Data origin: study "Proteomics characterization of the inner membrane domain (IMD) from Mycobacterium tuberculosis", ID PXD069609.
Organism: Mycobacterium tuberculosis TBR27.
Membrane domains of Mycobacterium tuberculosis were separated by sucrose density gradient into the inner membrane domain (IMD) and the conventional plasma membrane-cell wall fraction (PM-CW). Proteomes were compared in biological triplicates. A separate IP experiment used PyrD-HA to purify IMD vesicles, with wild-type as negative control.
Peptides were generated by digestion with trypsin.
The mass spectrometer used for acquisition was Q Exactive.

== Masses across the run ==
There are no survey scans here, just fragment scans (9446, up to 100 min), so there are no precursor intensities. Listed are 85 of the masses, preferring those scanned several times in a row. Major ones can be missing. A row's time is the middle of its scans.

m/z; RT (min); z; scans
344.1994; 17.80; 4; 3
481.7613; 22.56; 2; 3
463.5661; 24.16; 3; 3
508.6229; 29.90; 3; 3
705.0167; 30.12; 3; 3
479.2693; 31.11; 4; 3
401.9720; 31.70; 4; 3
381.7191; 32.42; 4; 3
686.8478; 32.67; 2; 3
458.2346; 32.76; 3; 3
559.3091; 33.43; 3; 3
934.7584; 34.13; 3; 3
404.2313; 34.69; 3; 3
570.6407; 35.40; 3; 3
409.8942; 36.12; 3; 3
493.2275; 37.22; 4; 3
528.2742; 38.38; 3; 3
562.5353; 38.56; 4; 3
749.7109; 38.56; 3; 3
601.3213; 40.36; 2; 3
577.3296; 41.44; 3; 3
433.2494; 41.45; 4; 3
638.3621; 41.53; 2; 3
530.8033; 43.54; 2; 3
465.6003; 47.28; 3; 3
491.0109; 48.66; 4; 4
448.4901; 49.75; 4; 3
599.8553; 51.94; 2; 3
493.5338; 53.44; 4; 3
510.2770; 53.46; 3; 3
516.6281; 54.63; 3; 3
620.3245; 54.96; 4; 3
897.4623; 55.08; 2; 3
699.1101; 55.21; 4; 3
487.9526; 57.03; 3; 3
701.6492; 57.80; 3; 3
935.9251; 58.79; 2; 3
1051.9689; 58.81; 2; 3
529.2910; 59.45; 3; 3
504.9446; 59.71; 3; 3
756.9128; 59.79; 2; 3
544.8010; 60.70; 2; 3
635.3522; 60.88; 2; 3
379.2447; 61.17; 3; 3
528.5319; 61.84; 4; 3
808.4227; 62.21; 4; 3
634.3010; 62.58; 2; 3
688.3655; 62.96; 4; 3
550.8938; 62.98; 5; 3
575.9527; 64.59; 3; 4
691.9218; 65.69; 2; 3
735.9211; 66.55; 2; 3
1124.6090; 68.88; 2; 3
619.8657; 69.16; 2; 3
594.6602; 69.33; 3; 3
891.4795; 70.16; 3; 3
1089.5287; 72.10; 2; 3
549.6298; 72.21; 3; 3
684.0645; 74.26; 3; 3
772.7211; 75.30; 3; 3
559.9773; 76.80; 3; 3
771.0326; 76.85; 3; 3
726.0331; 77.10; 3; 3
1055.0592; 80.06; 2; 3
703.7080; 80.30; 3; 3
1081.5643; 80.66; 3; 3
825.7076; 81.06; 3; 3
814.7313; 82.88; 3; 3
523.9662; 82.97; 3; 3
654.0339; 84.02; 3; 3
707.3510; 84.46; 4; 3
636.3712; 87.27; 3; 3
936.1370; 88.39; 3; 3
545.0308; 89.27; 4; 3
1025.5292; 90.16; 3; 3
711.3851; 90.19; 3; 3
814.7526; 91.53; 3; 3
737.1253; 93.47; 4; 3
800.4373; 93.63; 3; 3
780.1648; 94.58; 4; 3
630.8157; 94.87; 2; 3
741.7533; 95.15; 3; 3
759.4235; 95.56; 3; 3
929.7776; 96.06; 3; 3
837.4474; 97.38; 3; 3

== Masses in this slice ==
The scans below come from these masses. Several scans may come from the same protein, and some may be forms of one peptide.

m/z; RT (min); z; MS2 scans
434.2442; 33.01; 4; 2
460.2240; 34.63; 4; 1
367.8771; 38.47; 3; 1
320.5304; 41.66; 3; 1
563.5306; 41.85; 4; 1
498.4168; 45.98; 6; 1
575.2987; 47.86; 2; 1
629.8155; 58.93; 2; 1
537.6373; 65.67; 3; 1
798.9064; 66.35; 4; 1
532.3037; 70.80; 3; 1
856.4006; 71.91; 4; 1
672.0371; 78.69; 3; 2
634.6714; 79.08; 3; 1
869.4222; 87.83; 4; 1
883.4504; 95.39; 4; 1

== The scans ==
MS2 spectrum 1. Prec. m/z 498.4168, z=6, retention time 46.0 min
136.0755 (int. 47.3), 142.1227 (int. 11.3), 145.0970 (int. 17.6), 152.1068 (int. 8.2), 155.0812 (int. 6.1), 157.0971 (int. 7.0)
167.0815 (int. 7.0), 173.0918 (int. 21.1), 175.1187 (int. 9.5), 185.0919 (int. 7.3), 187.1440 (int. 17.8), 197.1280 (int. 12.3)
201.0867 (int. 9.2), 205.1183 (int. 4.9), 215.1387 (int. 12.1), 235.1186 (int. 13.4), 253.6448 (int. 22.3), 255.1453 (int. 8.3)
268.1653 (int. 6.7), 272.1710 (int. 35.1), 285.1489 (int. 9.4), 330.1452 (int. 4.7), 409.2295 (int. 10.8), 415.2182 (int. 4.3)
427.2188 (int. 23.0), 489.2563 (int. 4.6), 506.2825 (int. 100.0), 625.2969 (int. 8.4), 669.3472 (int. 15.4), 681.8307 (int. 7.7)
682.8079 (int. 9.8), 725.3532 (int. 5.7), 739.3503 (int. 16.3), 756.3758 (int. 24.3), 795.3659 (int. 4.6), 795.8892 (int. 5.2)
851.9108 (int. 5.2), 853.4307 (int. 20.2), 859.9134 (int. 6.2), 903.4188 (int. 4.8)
Ranked matches:
1. LTAEQLDGFRQEHSHVGGGLPSYPHPR	0.90
Peak annotations: 136.08: immonium Y, 145.10: int. TA-28, 155.08: int. TA-18, 157.10: int. VG, 167.08: int. PS-18, 173.09: int. TA, 175.12: y(1), 185.09: int. PS, 187.14: a(2), 197.13: b(2)-18, 201.09: int. AE, 205.12: y(3)^2, 215.14: b(2), 235.12: int. PH, 253.64: y(4)^2, 255.15: y(2)-17, 268.17: b(3)-18, 272.17: y(2), 285.15: y(7)^3, 409.23: y(3), 415.22: b(4), 427.22: y(7)^2, 489.26: y(4)-17, 506.28: y(4), 669.35: y(5), 739.35: y(6)-17, 756.38: y(6), 853.43: y(7)

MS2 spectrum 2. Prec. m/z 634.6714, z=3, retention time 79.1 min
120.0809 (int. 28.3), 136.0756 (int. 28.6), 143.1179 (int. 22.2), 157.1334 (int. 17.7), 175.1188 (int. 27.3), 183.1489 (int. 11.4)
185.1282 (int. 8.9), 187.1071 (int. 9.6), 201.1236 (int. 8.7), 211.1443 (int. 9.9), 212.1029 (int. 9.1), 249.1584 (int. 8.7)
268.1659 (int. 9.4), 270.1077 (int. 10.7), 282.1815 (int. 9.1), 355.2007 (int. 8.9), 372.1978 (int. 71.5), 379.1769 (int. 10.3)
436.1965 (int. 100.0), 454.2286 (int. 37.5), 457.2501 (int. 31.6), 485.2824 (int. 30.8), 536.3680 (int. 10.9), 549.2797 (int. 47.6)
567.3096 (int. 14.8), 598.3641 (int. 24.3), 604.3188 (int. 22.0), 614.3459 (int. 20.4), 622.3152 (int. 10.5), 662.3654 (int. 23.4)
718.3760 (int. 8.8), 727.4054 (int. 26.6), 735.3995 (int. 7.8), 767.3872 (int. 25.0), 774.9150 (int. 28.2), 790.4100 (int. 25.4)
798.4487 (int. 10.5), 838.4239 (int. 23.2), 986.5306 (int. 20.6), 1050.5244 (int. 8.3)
Ranked matches:
1. DGPLAISVVSTAELIGGM[+15.9949]R	0.99
Peak annotations: 175.12: y(1), 268.17: int. GPL, 270.11: b(3), 282.18: int. PLA, 372.20: y(4)-64, 379.18: y(3), 436.20: y(4), 454.23: b(5), 485.28: y(5)-64, 549.28: y(5), 567.31: b(6), 598.36: y(6)-64, 662.37: y(6), 727.41: y(7)-64, 735.40: b(8)-18, 798.45: y(8)-64, 986.53: y(10)-64, 1050.52: y(10)

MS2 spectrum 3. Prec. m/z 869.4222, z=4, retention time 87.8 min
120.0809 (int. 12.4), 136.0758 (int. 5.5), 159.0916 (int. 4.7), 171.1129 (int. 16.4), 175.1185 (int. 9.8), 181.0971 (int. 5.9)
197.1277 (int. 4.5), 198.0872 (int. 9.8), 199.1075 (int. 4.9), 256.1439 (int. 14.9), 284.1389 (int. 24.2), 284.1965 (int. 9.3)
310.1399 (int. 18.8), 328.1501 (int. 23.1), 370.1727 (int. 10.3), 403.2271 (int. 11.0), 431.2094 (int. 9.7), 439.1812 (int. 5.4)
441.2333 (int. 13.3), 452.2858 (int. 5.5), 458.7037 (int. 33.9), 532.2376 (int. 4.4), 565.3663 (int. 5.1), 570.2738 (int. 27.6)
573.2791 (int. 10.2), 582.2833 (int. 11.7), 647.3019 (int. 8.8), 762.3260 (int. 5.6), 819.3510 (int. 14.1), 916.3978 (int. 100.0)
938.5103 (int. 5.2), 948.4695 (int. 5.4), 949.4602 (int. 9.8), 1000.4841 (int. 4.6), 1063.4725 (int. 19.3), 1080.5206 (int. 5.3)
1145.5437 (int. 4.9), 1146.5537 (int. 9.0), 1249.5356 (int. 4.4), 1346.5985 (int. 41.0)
Ranked matches:
1. VAIPALTSTDYVNTIPTELEPWFPGDEDVER	0.90
Peak annotations: 120.08: immonium F, 136.08: immonium Y, 159.09: immonium W, 171.11: b(2), 175.12: y(1), 181.10: int. PT-18, 199.11: int. PT, 256.14: int. PW-28, 284.14: int. PW, 284.20: b(3), 310.14: int. PTE-18, 328.15: int. PTE, 403.23: y(3), 431.21: int. PWF, 441.23: int. IPTE, 452.29: b(5), 458.70: y(8)^2, 532.24: y(9)^2, 565.37: b(6), 570.27: int. PTELE, 647.30: y(5), 762.33: y(6), 819.35: y(7), 916.40: y(8), 1063.47: y(9), 1249.54: y(10), 1346.60: y(11)

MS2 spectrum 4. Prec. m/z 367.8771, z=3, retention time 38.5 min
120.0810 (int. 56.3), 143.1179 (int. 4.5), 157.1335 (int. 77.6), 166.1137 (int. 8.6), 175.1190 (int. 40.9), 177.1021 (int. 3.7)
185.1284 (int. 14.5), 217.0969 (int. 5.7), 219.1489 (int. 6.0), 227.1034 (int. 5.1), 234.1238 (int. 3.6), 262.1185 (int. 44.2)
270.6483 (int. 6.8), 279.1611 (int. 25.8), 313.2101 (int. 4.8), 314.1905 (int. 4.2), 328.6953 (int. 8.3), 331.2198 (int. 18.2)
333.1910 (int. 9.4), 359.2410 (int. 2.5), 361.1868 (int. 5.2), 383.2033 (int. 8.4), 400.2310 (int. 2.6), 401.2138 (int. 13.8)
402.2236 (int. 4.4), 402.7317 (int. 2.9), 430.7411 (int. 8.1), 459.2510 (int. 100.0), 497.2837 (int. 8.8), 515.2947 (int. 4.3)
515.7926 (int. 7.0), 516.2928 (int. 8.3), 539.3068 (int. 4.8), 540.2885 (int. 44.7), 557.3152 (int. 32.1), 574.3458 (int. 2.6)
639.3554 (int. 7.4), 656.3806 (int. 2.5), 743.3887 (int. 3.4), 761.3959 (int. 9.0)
Ranked matches:
1. ALGGFVPERR	0.99
Peak annotations: 120.08: immonium F, 157.13: a(2), 166.11: y(2)^2, 175.12: y(1), 185.13: b(2), 227.10: int. PE, 262.12: int. GGF, 270.65: y(4)-17^2, 279.16: y(4)^2, 313.21: y(2)-18, 314.19: y(2)-17, 328.70: y(5)^2, 331.22: y(2), 361.19: int. GGFV, 383.20: int. PER, 401.21: int. GFVP, 402.22: int. GFVP isotope, 430.74: y(7)^2, 459.25: y(8)^2, 515.79: y(9)^2, 516.29: y(9)^2 isotope, 539.31: y(4)-18, 540.29: y(4)-17, 557.32: y(4), 639.36: y(5)-17, 656.38: y(5)

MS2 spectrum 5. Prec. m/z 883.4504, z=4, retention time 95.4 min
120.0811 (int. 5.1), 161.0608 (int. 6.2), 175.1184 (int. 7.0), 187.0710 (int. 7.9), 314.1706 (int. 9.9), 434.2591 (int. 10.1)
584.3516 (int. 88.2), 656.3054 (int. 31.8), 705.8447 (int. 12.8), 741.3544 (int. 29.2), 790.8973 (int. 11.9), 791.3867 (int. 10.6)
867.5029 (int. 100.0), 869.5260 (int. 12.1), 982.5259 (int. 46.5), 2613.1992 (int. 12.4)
Ranked matches:
1. RYFNTDAESQVVAVLEALAGDGEIDPSVPVAAAR	0.60
Peak annotations: 120.08: immonium F, 175.12: y(1), 187.07: int. DA, 314.17: int. LEA, 434.26: y(9)^2, 584.35: y(6), 656.31: b(11)^2, 705.84: b(12)^2, 741.35: b(13)^2, 790.90: b(14)^2, 791.39: b(14)^2 isotope, 867.50: y(9), 982.53: y(10)

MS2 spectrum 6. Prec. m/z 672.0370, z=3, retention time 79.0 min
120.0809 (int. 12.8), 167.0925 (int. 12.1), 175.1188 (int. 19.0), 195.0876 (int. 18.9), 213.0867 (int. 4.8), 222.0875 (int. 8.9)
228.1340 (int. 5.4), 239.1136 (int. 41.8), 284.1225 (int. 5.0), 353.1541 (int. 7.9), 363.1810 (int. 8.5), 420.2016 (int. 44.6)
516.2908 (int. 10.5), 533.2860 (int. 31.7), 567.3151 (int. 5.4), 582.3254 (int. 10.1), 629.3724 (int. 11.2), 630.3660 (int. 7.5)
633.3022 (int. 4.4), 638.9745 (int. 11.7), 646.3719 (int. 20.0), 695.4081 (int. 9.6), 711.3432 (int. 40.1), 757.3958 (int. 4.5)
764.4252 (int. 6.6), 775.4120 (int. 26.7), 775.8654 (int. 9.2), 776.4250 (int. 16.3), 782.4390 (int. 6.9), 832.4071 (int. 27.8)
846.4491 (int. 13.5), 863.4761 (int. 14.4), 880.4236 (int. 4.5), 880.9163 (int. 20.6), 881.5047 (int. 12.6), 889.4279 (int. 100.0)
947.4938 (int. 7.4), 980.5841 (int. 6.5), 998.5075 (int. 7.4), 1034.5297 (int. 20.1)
Ranked matches:
1. KDGPLAISVVSTAELIGGMR	0.99
Peak annotations: 175.12: y(1), 228.13: int. IGG, 284.12: b(3)-17, 363.18: y(3), 420.20: y(4), 533.29: y(5), 582.33: b(6), 646.37: y(6), 695.41: b(7), 757.40: y(7)-18, 764.43: b(8)-18, 775.41: y(7), 776.43: y(7) isotope, 782.44: b(8), 846.45: y(8), 881.50: b(9), 947.49: y(9), 980.58: b(10), 1034.53: y(10)

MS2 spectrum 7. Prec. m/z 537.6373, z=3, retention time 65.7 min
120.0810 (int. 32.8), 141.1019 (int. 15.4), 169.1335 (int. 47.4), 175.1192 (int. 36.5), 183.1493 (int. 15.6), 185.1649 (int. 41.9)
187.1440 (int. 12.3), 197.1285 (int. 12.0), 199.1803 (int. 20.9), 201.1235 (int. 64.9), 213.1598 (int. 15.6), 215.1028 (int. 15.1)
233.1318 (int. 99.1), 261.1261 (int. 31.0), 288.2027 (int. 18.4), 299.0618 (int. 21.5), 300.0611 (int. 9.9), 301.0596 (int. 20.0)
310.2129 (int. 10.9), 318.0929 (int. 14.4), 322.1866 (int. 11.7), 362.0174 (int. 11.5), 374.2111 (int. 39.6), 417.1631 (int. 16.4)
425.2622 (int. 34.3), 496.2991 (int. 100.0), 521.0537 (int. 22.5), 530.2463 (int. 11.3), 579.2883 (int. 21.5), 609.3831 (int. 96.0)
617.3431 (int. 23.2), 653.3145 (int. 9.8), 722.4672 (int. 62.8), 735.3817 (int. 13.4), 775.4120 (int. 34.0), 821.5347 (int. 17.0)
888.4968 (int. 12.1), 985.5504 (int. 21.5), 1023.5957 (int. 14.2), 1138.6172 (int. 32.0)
Ranked matches:
1. M[+15.9949]ILVDSDVLIAHLR	0.99
Peak annotations: 175.12: y(1), 185.16: int. LV-28, 197.13: b(2)-64, 213.16: int. LV, 215.10: int. VD, 233.13: a(2), 261.13: b(2), 288.20: y(2), 310.21: b(3)-64, 318.09: int. DSD, 322.19: int. IAH, 374.21: b(3), 417.16: int. VDSD, 425.26: y(3), 496.30: y(4), 609.38: y(5), 722.47: y(6), 821.53: y(7), 1023.60: y(9), 1138.62: y(10)

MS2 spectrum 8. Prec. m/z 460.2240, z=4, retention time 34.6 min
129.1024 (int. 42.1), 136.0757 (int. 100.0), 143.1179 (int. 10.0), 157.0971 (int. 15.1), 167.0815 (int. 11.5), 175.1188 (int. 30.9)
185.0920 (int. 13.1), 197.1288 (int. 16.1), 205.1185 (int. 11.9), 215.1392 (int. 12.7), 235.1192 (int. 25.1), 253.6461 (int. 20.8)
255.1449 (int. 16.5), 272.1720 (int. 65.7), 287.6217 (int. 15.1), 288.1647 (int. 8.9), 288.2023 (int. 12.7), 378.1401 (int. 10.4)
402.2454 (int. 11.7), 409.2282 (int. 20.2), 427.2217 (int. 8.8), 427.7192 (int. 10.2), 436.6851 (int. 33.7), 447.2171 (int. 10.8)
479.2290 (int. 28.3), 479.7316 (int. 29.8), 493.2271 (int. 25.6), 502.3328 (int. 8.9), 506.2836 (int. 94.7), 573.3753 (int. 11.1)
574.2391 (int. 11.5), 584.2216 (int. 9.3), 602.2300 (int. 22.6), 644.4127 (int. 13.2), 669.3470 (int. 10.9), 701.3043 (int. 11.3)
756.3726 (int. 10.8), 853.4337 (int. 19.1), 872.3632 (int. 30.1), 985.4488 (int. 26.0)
Compared with scan 1, the neutral mass is about 1147.59 Da lighter. Shared peaks include scan 1's y(3), y(3)^2, y(4), y(4)^2, y(5), y(6), y(7) and y(7)^2.
Ranked matches:
1. [-17.0265]-QEHSHVGGGLPSYPHPR	0.99
Peak annotations: 129.10: int. VG-28, 136.08: immonium Y, 157.10: int. VG, 167.08: int. PS-18, 175.12: y(1), 185.09: int. PS, 205.12: y(3)^2, 235.12: int. PH, 253.65: y(4)^2, 255.14: y(2)-17, 272.17: y(2), 378.14: b(3), 409.23: y(3), 427.22: y(7)^2, 436.69: b(9)^2, 493.23: b(10)^2, 506.28: y(4), 574.24: a(5), 584.22: b(5)-18, 602.23: b(5), 669.35: y(5), 701.30: b(6), 756.37: y(6), 853.43: y(7), 872.36: b(9), 985.45: b(10)

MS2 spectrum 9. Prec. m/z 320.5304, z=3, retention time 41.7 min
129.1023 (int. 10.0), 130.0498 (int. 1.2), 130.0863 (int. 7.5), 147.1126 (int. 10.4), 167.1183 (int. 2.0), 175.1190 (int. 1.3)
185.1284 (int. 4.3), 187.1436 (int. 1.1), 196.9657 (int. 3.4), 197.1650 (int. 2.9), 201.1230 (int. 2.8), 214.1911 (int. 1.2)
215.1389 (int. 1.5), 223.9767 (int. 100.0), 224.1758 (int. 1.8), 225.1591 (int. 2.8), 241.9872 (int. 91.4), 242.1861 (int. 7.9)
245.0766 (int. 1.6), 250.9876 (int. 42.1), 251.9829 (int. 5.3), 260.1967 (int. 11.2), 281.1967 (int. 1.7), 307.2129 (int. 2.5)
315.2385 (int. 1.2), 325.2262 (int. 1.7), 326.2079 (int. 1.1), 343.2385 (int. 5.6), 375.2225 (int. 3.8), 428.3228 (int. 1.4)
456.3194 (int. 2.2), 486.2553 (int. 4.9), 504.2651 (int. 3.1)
Ranked matches:
1. KLTLEDLK	0.99
Peak annotations: 129.10: y(1)-18, 130.09: y(1)-17, 147.11: y(1), 214.19: a(2), 224.18: b(2)-18, 225.16: b(2)-17, 242.19: b(2), 260.20: y(2), 315.24: a(3), 325.23: b(3)-18, 326.21: b(3)-17, 343.24: b(3), 375.22: y(3), 428.32: a(4), 456.32: b(4), 486.26: y(4)-18, 504.27: y(4)

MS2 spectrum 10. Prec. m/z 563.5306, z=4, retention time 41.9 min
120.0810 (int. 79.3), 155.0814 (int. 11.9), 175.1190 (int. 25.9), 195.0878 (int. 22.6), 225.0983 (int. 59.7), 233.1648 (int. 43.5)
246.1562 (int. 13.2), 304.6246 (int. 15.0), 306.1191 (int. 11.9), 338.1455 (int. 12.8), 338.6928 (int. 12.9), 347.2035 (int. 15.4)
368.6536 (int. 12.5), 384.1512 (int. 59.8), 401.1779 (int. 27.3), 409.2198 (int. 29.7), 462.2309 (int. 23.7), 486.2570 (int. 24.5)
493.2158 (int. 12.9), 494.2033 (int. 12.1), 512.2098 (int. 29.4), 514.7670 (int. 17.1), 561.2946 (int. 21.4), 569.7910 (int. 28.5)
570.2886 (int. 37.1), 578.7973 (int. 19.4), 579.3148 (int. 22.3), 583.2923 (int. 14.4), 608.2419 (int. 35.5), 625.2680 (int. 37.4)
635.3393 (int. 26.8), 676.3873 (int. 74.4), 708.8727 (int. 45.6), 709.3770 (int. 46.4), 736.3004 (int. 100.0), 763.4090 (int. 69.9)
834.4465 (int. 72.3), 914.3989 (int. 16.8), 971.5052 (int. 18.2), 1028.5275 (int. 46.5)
Ranked matches:
1. SHPGGGDQVFIQGHASPGIYAR	0.99
Peak annotations: 120.08: immonium F, 155.08: int. PG, 175.12: y(1), 195.09: int. GH, 225.10: b(2), 246.16: y(2), 304.62: b(7)^2, 338.69: y(6)^2, 368.65: b(8)^2, 384.15: int. PGGGD, 409.22: y(3), 486.26: y(9)^2, 493.22: b(6), 512.21: int. PGGGDQ, 514.77: y(10)^2, 569.79: y(11)-18^2, 570.29: y(11)-17^2, 578.80: y(11)^2, 608.24: b(7), 635.34: y(12)^2, 708.87: y(13)^2, 709.38: y(13)^2 isotope, 736.30: b(8), 763.41: y(7), 834.45: y(8), 971.51: y(9), 1028.53: y(10)

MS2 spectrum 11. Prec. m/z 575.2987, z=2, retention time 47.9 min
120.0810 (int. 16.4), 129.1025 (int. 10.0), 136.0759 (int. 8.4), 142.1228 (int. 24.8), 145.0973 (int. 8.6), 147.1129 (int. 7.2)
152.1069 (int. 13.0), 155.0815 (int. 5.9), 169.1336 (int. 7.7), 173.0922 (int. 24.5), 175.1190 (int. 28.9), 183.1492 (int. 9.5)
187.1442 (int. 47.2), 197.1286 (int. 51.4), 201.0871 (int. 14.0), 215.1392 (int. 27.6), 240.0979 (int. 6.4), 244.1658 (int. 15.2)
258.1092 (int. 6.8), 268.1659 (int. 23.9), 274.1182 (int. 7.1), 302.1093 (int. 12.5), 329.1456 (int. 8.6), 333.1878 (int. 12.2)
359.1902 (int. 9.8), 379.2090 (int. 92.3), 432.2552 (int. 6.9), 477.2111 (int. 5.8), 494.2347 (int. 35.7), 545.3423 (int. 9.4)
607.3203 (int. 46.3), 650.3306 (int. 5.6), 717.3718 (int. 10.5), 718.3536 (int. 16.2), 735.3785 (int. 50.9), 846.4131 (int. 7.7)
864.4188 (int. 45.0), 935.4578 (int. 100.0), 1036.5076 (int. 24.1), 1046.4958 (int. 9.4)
Ranked matches:
1. LTAEQLDGFR	0.99
Peak annotations: 120.08: immonium F, 145.10: int. TA-28, 155.08: int. TA-18, 173.09: int. TA, 175.12: y(1), 187.14: a(2), 197.13: b(2)-18, 201.09: int. AE, 215.14: b(2), 240.10: int. EQ-18, 258.11: int. EQ, 268.17: b(3)-18, 329.15: int. AEQ, 359.19: y(6)-18^2, 379.21: y(3), 477.21: y(4)-17, 494.23: y(4), 607.32: y(5), 717.37: y(6)-18, 718.35: y(6)-17, 735.38: y(6), 846.41: y(7)-18, 864.42: y(7), 935.46: y(8), 1036.51: y(9)

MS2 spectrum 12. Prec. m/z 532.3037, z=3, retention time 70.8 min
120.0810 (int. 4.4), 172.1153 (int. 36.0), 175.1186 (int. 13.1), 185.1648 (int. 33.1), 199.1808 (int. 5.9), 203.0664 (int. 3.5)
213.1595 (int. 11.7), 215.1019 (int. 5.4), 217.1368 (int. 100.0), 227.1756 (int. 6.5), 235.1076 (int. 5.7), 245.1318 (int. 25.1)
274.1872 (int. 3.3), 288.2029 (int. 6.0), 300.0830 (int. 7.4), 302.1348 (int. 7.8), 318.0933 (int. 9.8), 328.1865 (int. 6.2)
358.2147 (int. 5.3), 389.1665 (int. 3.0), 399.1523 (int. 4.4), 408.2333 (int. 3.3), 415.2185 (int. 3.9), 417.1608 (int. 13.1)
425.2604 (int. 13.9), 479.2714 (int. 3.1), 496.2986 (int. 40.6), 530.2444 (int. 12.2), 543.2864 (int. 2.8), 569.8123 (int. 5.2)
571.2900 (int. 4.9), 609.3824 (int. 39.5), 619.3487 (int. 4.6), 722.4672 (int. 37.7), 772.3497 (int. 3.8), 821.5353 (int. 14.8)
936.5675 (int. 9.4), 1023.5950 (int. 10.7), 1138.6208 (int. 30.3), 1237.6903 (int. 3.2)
Relative to scan 7, the neutral mass is about 16.00 Da lighter. Shared peaks include scan 7's y(2), y(3), y(4), y(5), y(6), y(7), y(9) and y(10). Moved by the same mass: that scan's b(2) to 245.13, b(3) to 358.21.
Ranked matches:
1. MILVDSDVLIAHLR	0.99
Peak annotations: 175.12: y(1), 185.16: int. LV-28, 199.18: int. IL-28, 203.07: int. DS, 213.16: int. LV, 215.10: int. VD, 217.14: a(2), 227.18: int. IL, 245.13: b(2), 288.20: y(2), 300.08: int. DSD-18, 302.13: int. VDS, 318.09: int. DSD, 328.19: int. LVD, 358.21: b(3), 408.23: y(3)-17, 415.22: int. LVDS, 417.16: int. VDSD, 425.26: y(3), 479.27: y(4)-17, 496.30: y(4), 569.81: y(10)^2, 609.38: y(5), 619.35: y(11)^2, 722.47: y(6), 821.54: y(7), 936.57: y(8), 1023.60: y(9), 1138.62: y(10), 1237.69: y(11)

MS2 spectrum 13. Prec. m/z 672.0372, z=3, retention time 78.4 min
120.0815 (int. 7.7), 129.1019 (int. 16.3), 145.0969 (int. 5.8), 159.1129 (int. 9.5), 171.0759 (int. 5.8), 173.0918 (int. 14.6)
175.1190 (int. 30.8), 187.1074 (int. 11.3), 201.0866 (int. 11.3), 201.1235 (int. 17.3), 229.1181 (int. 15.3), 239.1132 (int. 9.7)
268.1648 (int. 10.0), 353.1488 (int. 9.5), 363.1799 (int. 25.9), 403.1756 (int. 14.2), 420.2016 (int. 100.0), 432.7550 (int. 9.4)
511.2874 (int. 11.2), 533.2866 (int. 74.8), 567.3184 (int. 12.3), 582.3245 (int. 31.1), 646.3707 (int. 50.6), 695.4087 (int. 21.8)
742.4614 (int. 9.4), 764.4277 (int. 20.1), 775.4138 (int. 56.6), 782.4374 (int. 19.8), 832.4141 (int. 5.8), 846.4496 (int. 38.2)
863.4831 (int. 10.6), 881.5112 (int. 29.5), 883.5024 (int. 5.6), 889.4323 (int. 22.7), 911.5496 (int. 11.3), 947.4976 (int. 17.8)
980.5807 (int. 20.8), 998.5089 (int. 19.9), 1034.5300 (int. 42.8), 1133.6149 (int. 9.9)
The same precursor as scan 6. Shared peaks include scan 6's y(3), y(4), y(5), y(6), y(7), y(8), y(9) and y(10).
Ranked matches:
1. KDGPLAISVVSTAELIGGMR	0.99
Peak annotations: 145.10: int. TA-28, 159.11: int. SV-28, 173.09: int. TA, 175.12: y(1), 187.11: int. SV, 201.09: int. AE, 201.12: int. IS, 268.16: int. GPL, 363.18: y(3), 403.18: y(4)-17, 420.20: y(4), 511.29: b(5), 533.29: y(5), 582.32: b(6), 646.37: y(6), 695.41: b(7), 764.43: b(8)-18, 775.41: y(7), 782.44: b(8), 846.45: y(8), 881.51: b(9), 947.50: y(9), 980.58: b(10), 1034.53: y(10)

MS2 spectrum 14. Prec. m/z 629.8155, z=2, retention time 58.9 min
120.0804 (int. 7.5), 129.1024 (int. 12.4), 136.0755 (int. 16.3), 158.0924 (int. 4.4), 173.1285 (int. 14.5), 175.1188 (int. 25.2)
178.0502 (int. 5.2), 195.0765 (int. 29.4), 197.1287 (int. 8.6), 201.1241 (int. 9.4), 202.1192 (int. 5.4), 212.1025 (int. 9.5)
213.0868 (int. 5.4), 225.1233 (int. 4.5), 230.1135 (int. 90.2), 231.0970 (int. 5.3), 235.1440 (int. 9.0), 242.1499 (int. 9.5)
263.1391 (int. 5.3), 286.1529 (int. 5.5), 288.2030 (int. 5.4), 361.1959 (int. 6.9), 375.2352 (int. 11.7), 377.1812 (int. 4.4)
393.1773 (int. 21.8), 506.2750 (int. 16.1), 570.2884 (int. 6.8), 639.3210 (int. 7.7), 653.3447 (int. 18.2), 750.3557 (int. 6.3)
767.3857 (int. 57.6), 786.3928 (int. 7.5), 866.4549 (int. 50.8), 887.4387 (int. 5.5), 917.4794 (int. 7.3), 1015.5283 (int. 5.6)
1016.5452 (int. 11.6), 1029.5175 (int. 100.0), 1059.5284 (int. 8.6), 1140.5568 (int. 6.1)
Ranked matches:
1. TQYVNFMSIR	0.99
Peak annotations: 120.08: immonium F, 136.08: immonium Y, 158.09: y(1)-17, 173.13: int. SI-28, 175.12: y(1), 201.12: int. SI, 202.12: a(2), 212.10: b(2)-18, 213.09: b(2)-17, 230.11: b(2), 235.14: int. YV-28, 263.14: int. YV, 288.20: y(2), 375.24: y(3), 377.18: int. YVN, 393.18: b(3), 506.28: y(4), 570.29: y(9)-18^2, 653.34: y(5), 750.36: y(6)-17, 767.39: y(6), 866.45: y(7), 1029.52: y(8), 1140.56: y(9)-17

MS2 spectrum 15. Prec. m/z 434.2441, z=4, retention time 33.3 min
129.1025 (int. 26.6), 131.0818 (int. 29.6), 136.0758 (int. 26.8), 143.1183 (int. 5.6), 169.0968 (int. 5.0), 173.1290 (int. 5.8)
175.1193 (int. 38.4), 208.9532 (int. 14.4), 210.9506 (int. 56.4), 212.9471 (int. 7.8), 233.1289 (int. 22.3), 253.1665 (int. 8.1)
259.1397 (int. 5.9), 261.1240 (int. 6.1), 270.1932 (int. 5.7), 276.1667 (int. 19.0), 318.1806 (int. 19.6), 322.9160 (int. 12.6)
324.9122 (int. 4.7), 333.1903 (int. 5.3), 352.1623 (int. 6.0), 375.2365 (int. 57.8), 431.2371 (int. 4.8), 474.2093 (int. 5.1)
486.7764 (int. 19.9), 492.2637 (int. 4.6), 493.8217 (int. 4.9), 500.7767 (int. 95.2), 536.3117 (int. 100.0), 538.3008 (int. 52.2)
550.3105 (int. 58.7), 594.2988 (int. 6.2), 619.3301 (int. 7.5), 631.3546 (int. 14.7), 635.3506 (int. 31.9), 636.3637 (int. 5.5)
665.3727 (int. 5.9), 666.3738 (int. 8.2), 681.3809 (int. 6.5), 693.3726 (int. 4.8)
Ranked matches:
1. LRHPDRPAGVPYVTR	0.99
Peak annotations: 136.08: immonium Y, 169.10: int. PA, 175.12: y(1), 233.13: int. PY-28, 253.17: b(2)-17, 261.12: int. PY, 270.19: b(2), 276.17: y(2), 318.18: y(5)^2, 375.24: y(3), 492.26: b(9)-17^2, 500.78: b(9)^2, 538.30: y(4), 550.31: b(10)^2, 594.30: int. PDRPAG, 619.33: b(5), 635.35: y(5), 636.36: y(5) isotope

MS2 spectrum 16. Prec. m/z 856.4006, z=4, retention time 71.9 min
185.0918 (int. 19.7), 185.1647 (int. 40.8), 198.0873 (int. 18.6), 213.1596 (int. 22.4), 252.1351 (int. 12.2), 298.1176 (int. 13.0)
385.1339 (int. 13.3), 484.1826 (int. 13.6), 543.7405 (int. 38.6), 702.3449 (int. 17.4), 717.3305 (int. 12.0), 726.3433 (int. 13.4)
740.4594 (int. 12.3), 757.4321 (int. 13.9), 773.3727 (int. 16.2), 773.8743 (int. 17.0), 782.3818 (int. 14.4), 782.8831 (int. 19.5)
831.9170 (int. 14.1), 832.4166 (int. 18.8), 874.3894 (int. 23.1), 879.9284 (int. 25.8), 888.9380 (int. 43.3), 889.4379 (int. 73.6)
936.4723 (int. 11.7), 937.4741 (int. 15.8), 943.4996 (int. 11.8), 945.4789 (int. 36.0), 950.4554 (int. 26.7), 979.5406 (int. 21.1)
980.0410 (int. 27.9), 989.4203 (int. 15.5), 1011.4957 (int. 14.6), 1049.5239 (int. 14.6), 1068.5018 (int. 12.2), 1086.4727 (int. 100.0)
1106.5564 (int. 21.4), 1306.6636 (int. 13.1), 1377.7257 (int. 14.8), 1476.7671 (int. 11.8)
Ranked matches:
1. EWDALLHADRDGALVNLMNTTPDGDYQTYK	0.90
Peak annotations: 185.16: int. LV-28, 213.16: int. LV, 298.12: b(2)-18, 385.13: int. PDGD, 484.18: b(4)-18, 543.74: y(9)^2, 702.34: y(5), 717.33: b(13)-17^2, 773.37: b(14)-18^2, 773.87: b(14)-17^2, 782.38: b(14)^2, 782.88: b(14)^2 isotope, 831.92: b(15)^2, 832.42: b(15)^2 isotope, 874.39: y(7), 879.93: b(16)-18^2, 888.94: b(16)^2, 889.44: b(16)^2 isotope, 945.48: b(17)^2, 989.42: y(8), 1086.47: y(9)

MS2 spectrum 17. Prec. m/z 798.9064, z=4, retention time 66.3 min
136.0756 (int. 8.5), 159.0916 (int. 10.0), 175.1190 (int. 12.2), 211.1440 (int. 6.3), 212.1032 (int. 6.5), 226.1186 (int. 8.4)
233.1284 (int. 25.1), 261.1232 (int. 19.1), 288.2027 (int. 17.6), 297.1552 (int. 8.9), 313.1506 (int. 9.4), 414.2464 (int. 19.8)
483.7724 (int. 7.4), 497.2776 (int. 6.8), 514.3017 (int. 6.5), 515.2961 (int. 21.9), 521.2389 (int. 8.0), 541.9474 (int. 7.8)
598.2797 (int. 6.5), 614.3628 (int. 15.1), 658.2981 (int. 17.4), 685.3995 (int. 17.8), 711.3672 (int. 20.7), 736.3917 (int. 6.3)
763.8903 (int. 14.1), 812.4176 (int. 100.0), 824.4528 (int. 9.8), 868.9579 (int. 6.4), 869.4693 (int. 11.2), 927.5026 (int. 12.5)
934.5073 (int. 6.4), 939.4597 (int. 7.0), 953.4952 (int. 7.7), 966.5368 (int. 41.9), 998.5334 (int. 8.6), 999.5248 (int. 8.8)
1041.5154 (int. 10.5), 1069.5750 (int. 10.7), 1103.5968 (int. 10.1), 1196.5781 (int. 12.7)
Ranked matches:
1. IPVSDAQLEENPYLPPYYHPGLNAPEIR	0.99
Peak annotations: 136.08: immonium Y, 175.12: y(1), 211.14: b(2), 212.10: int. NP, 233.13: int. PY-28, 261.12: int. PY, 288.20: y(2), 483.77: y(9)^2, 514.30: y(4), 521.24: int. PPYY, 541.95: y(14)^3, 598.28: int. PVSDAQ, 658.30: int. PPYYH, 711.37: b(7), 763.89: y(13)^2, 812.42: y(14)^2, 824.45: b(8), 868.96: y(15)^2, 953.50: b(9), 966.54: y(9), 1103.60: y(10), 1196.58: b(11)
Another precursor seems to contribute: AASVGSLSVPQAWAAANQAVTPAAR/3 at m/z 798.76, with 414.25: y(4), 515.30: y(5), 614.36: y(6), 685.40: y(7), 869.47: b(10), 927.50: y(9), 998.53: y(10), 1069.58: y(11)

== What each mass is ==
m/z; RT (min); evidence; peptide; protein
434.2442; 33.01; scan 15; LRHPDRPAGVPYVTR; aceE
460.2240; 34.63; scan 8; [-17.0265]-QEHSHVGGGLPSYPHPR; aceE
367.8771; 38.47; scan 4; ALGGFVPERR; aceE
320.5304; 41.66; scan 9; KLTLEDLK; aceE
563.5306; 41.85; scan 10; SHPGGGDQVFIQGHASPGIYAR; aceE
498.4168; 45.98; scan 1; LTAEQLDGFRQEHSHVGGGLPSYPHPR; aceE
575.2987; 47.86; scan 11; LTAEQLDGFR; aceE
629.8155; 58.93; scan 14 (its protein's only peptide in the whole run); TQYVNFMSIR; DUF4185 domain-containing protein (A0ABD7H7H4) (rests on one peptide)
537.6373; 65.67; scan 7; M[+15.9949]ILVDSDVLIAHLR; vapC10
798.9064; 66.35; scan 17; IPVSDAQLEENPYLPPYYHPGLNAPEIR; aceE
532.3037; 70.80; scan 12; MILVDSDVLIAHLR; vapC10
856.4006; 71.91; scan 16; EWDALLHADRDGALVNLMNTTPDGDYQTYK; aceE
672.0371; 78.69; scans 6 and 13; KDGPLAISVVSTAELIGGMR; vapC10
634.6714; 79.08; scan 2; DGPLAISVVSTAELIGGM[+15.9949]R; vapC10
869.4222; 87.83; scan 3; VAIPALTSTDYVNTIPTELEPWFPGDEDVER; aceE
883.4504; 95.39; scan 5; RYFNTDAESQVVAVLEALAGDGEIDPSVPVAAAR (uncertain); aceE, if the peptide is right

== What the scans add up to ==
- Scans 1, 3, 4, 8, 9, 10, 11, 15, 16 and 17: 10 peptides of Pyruvate dehydrogenase E1 component (aceE, P9WIS9). These scans cover residues 77-107, 157-178, 185-211, 327-356, 441-448, 456-483, 491-500 and 812-826 of its 930 residues. Scan 5 may belong here too.
- Scans 2, 6, 7, 12 and 13: 3 peptides of Ribonuclease VapC10 (vapC10, P9WFA7). These scans cover residues 1-14 and 28-47 of its 133 residues.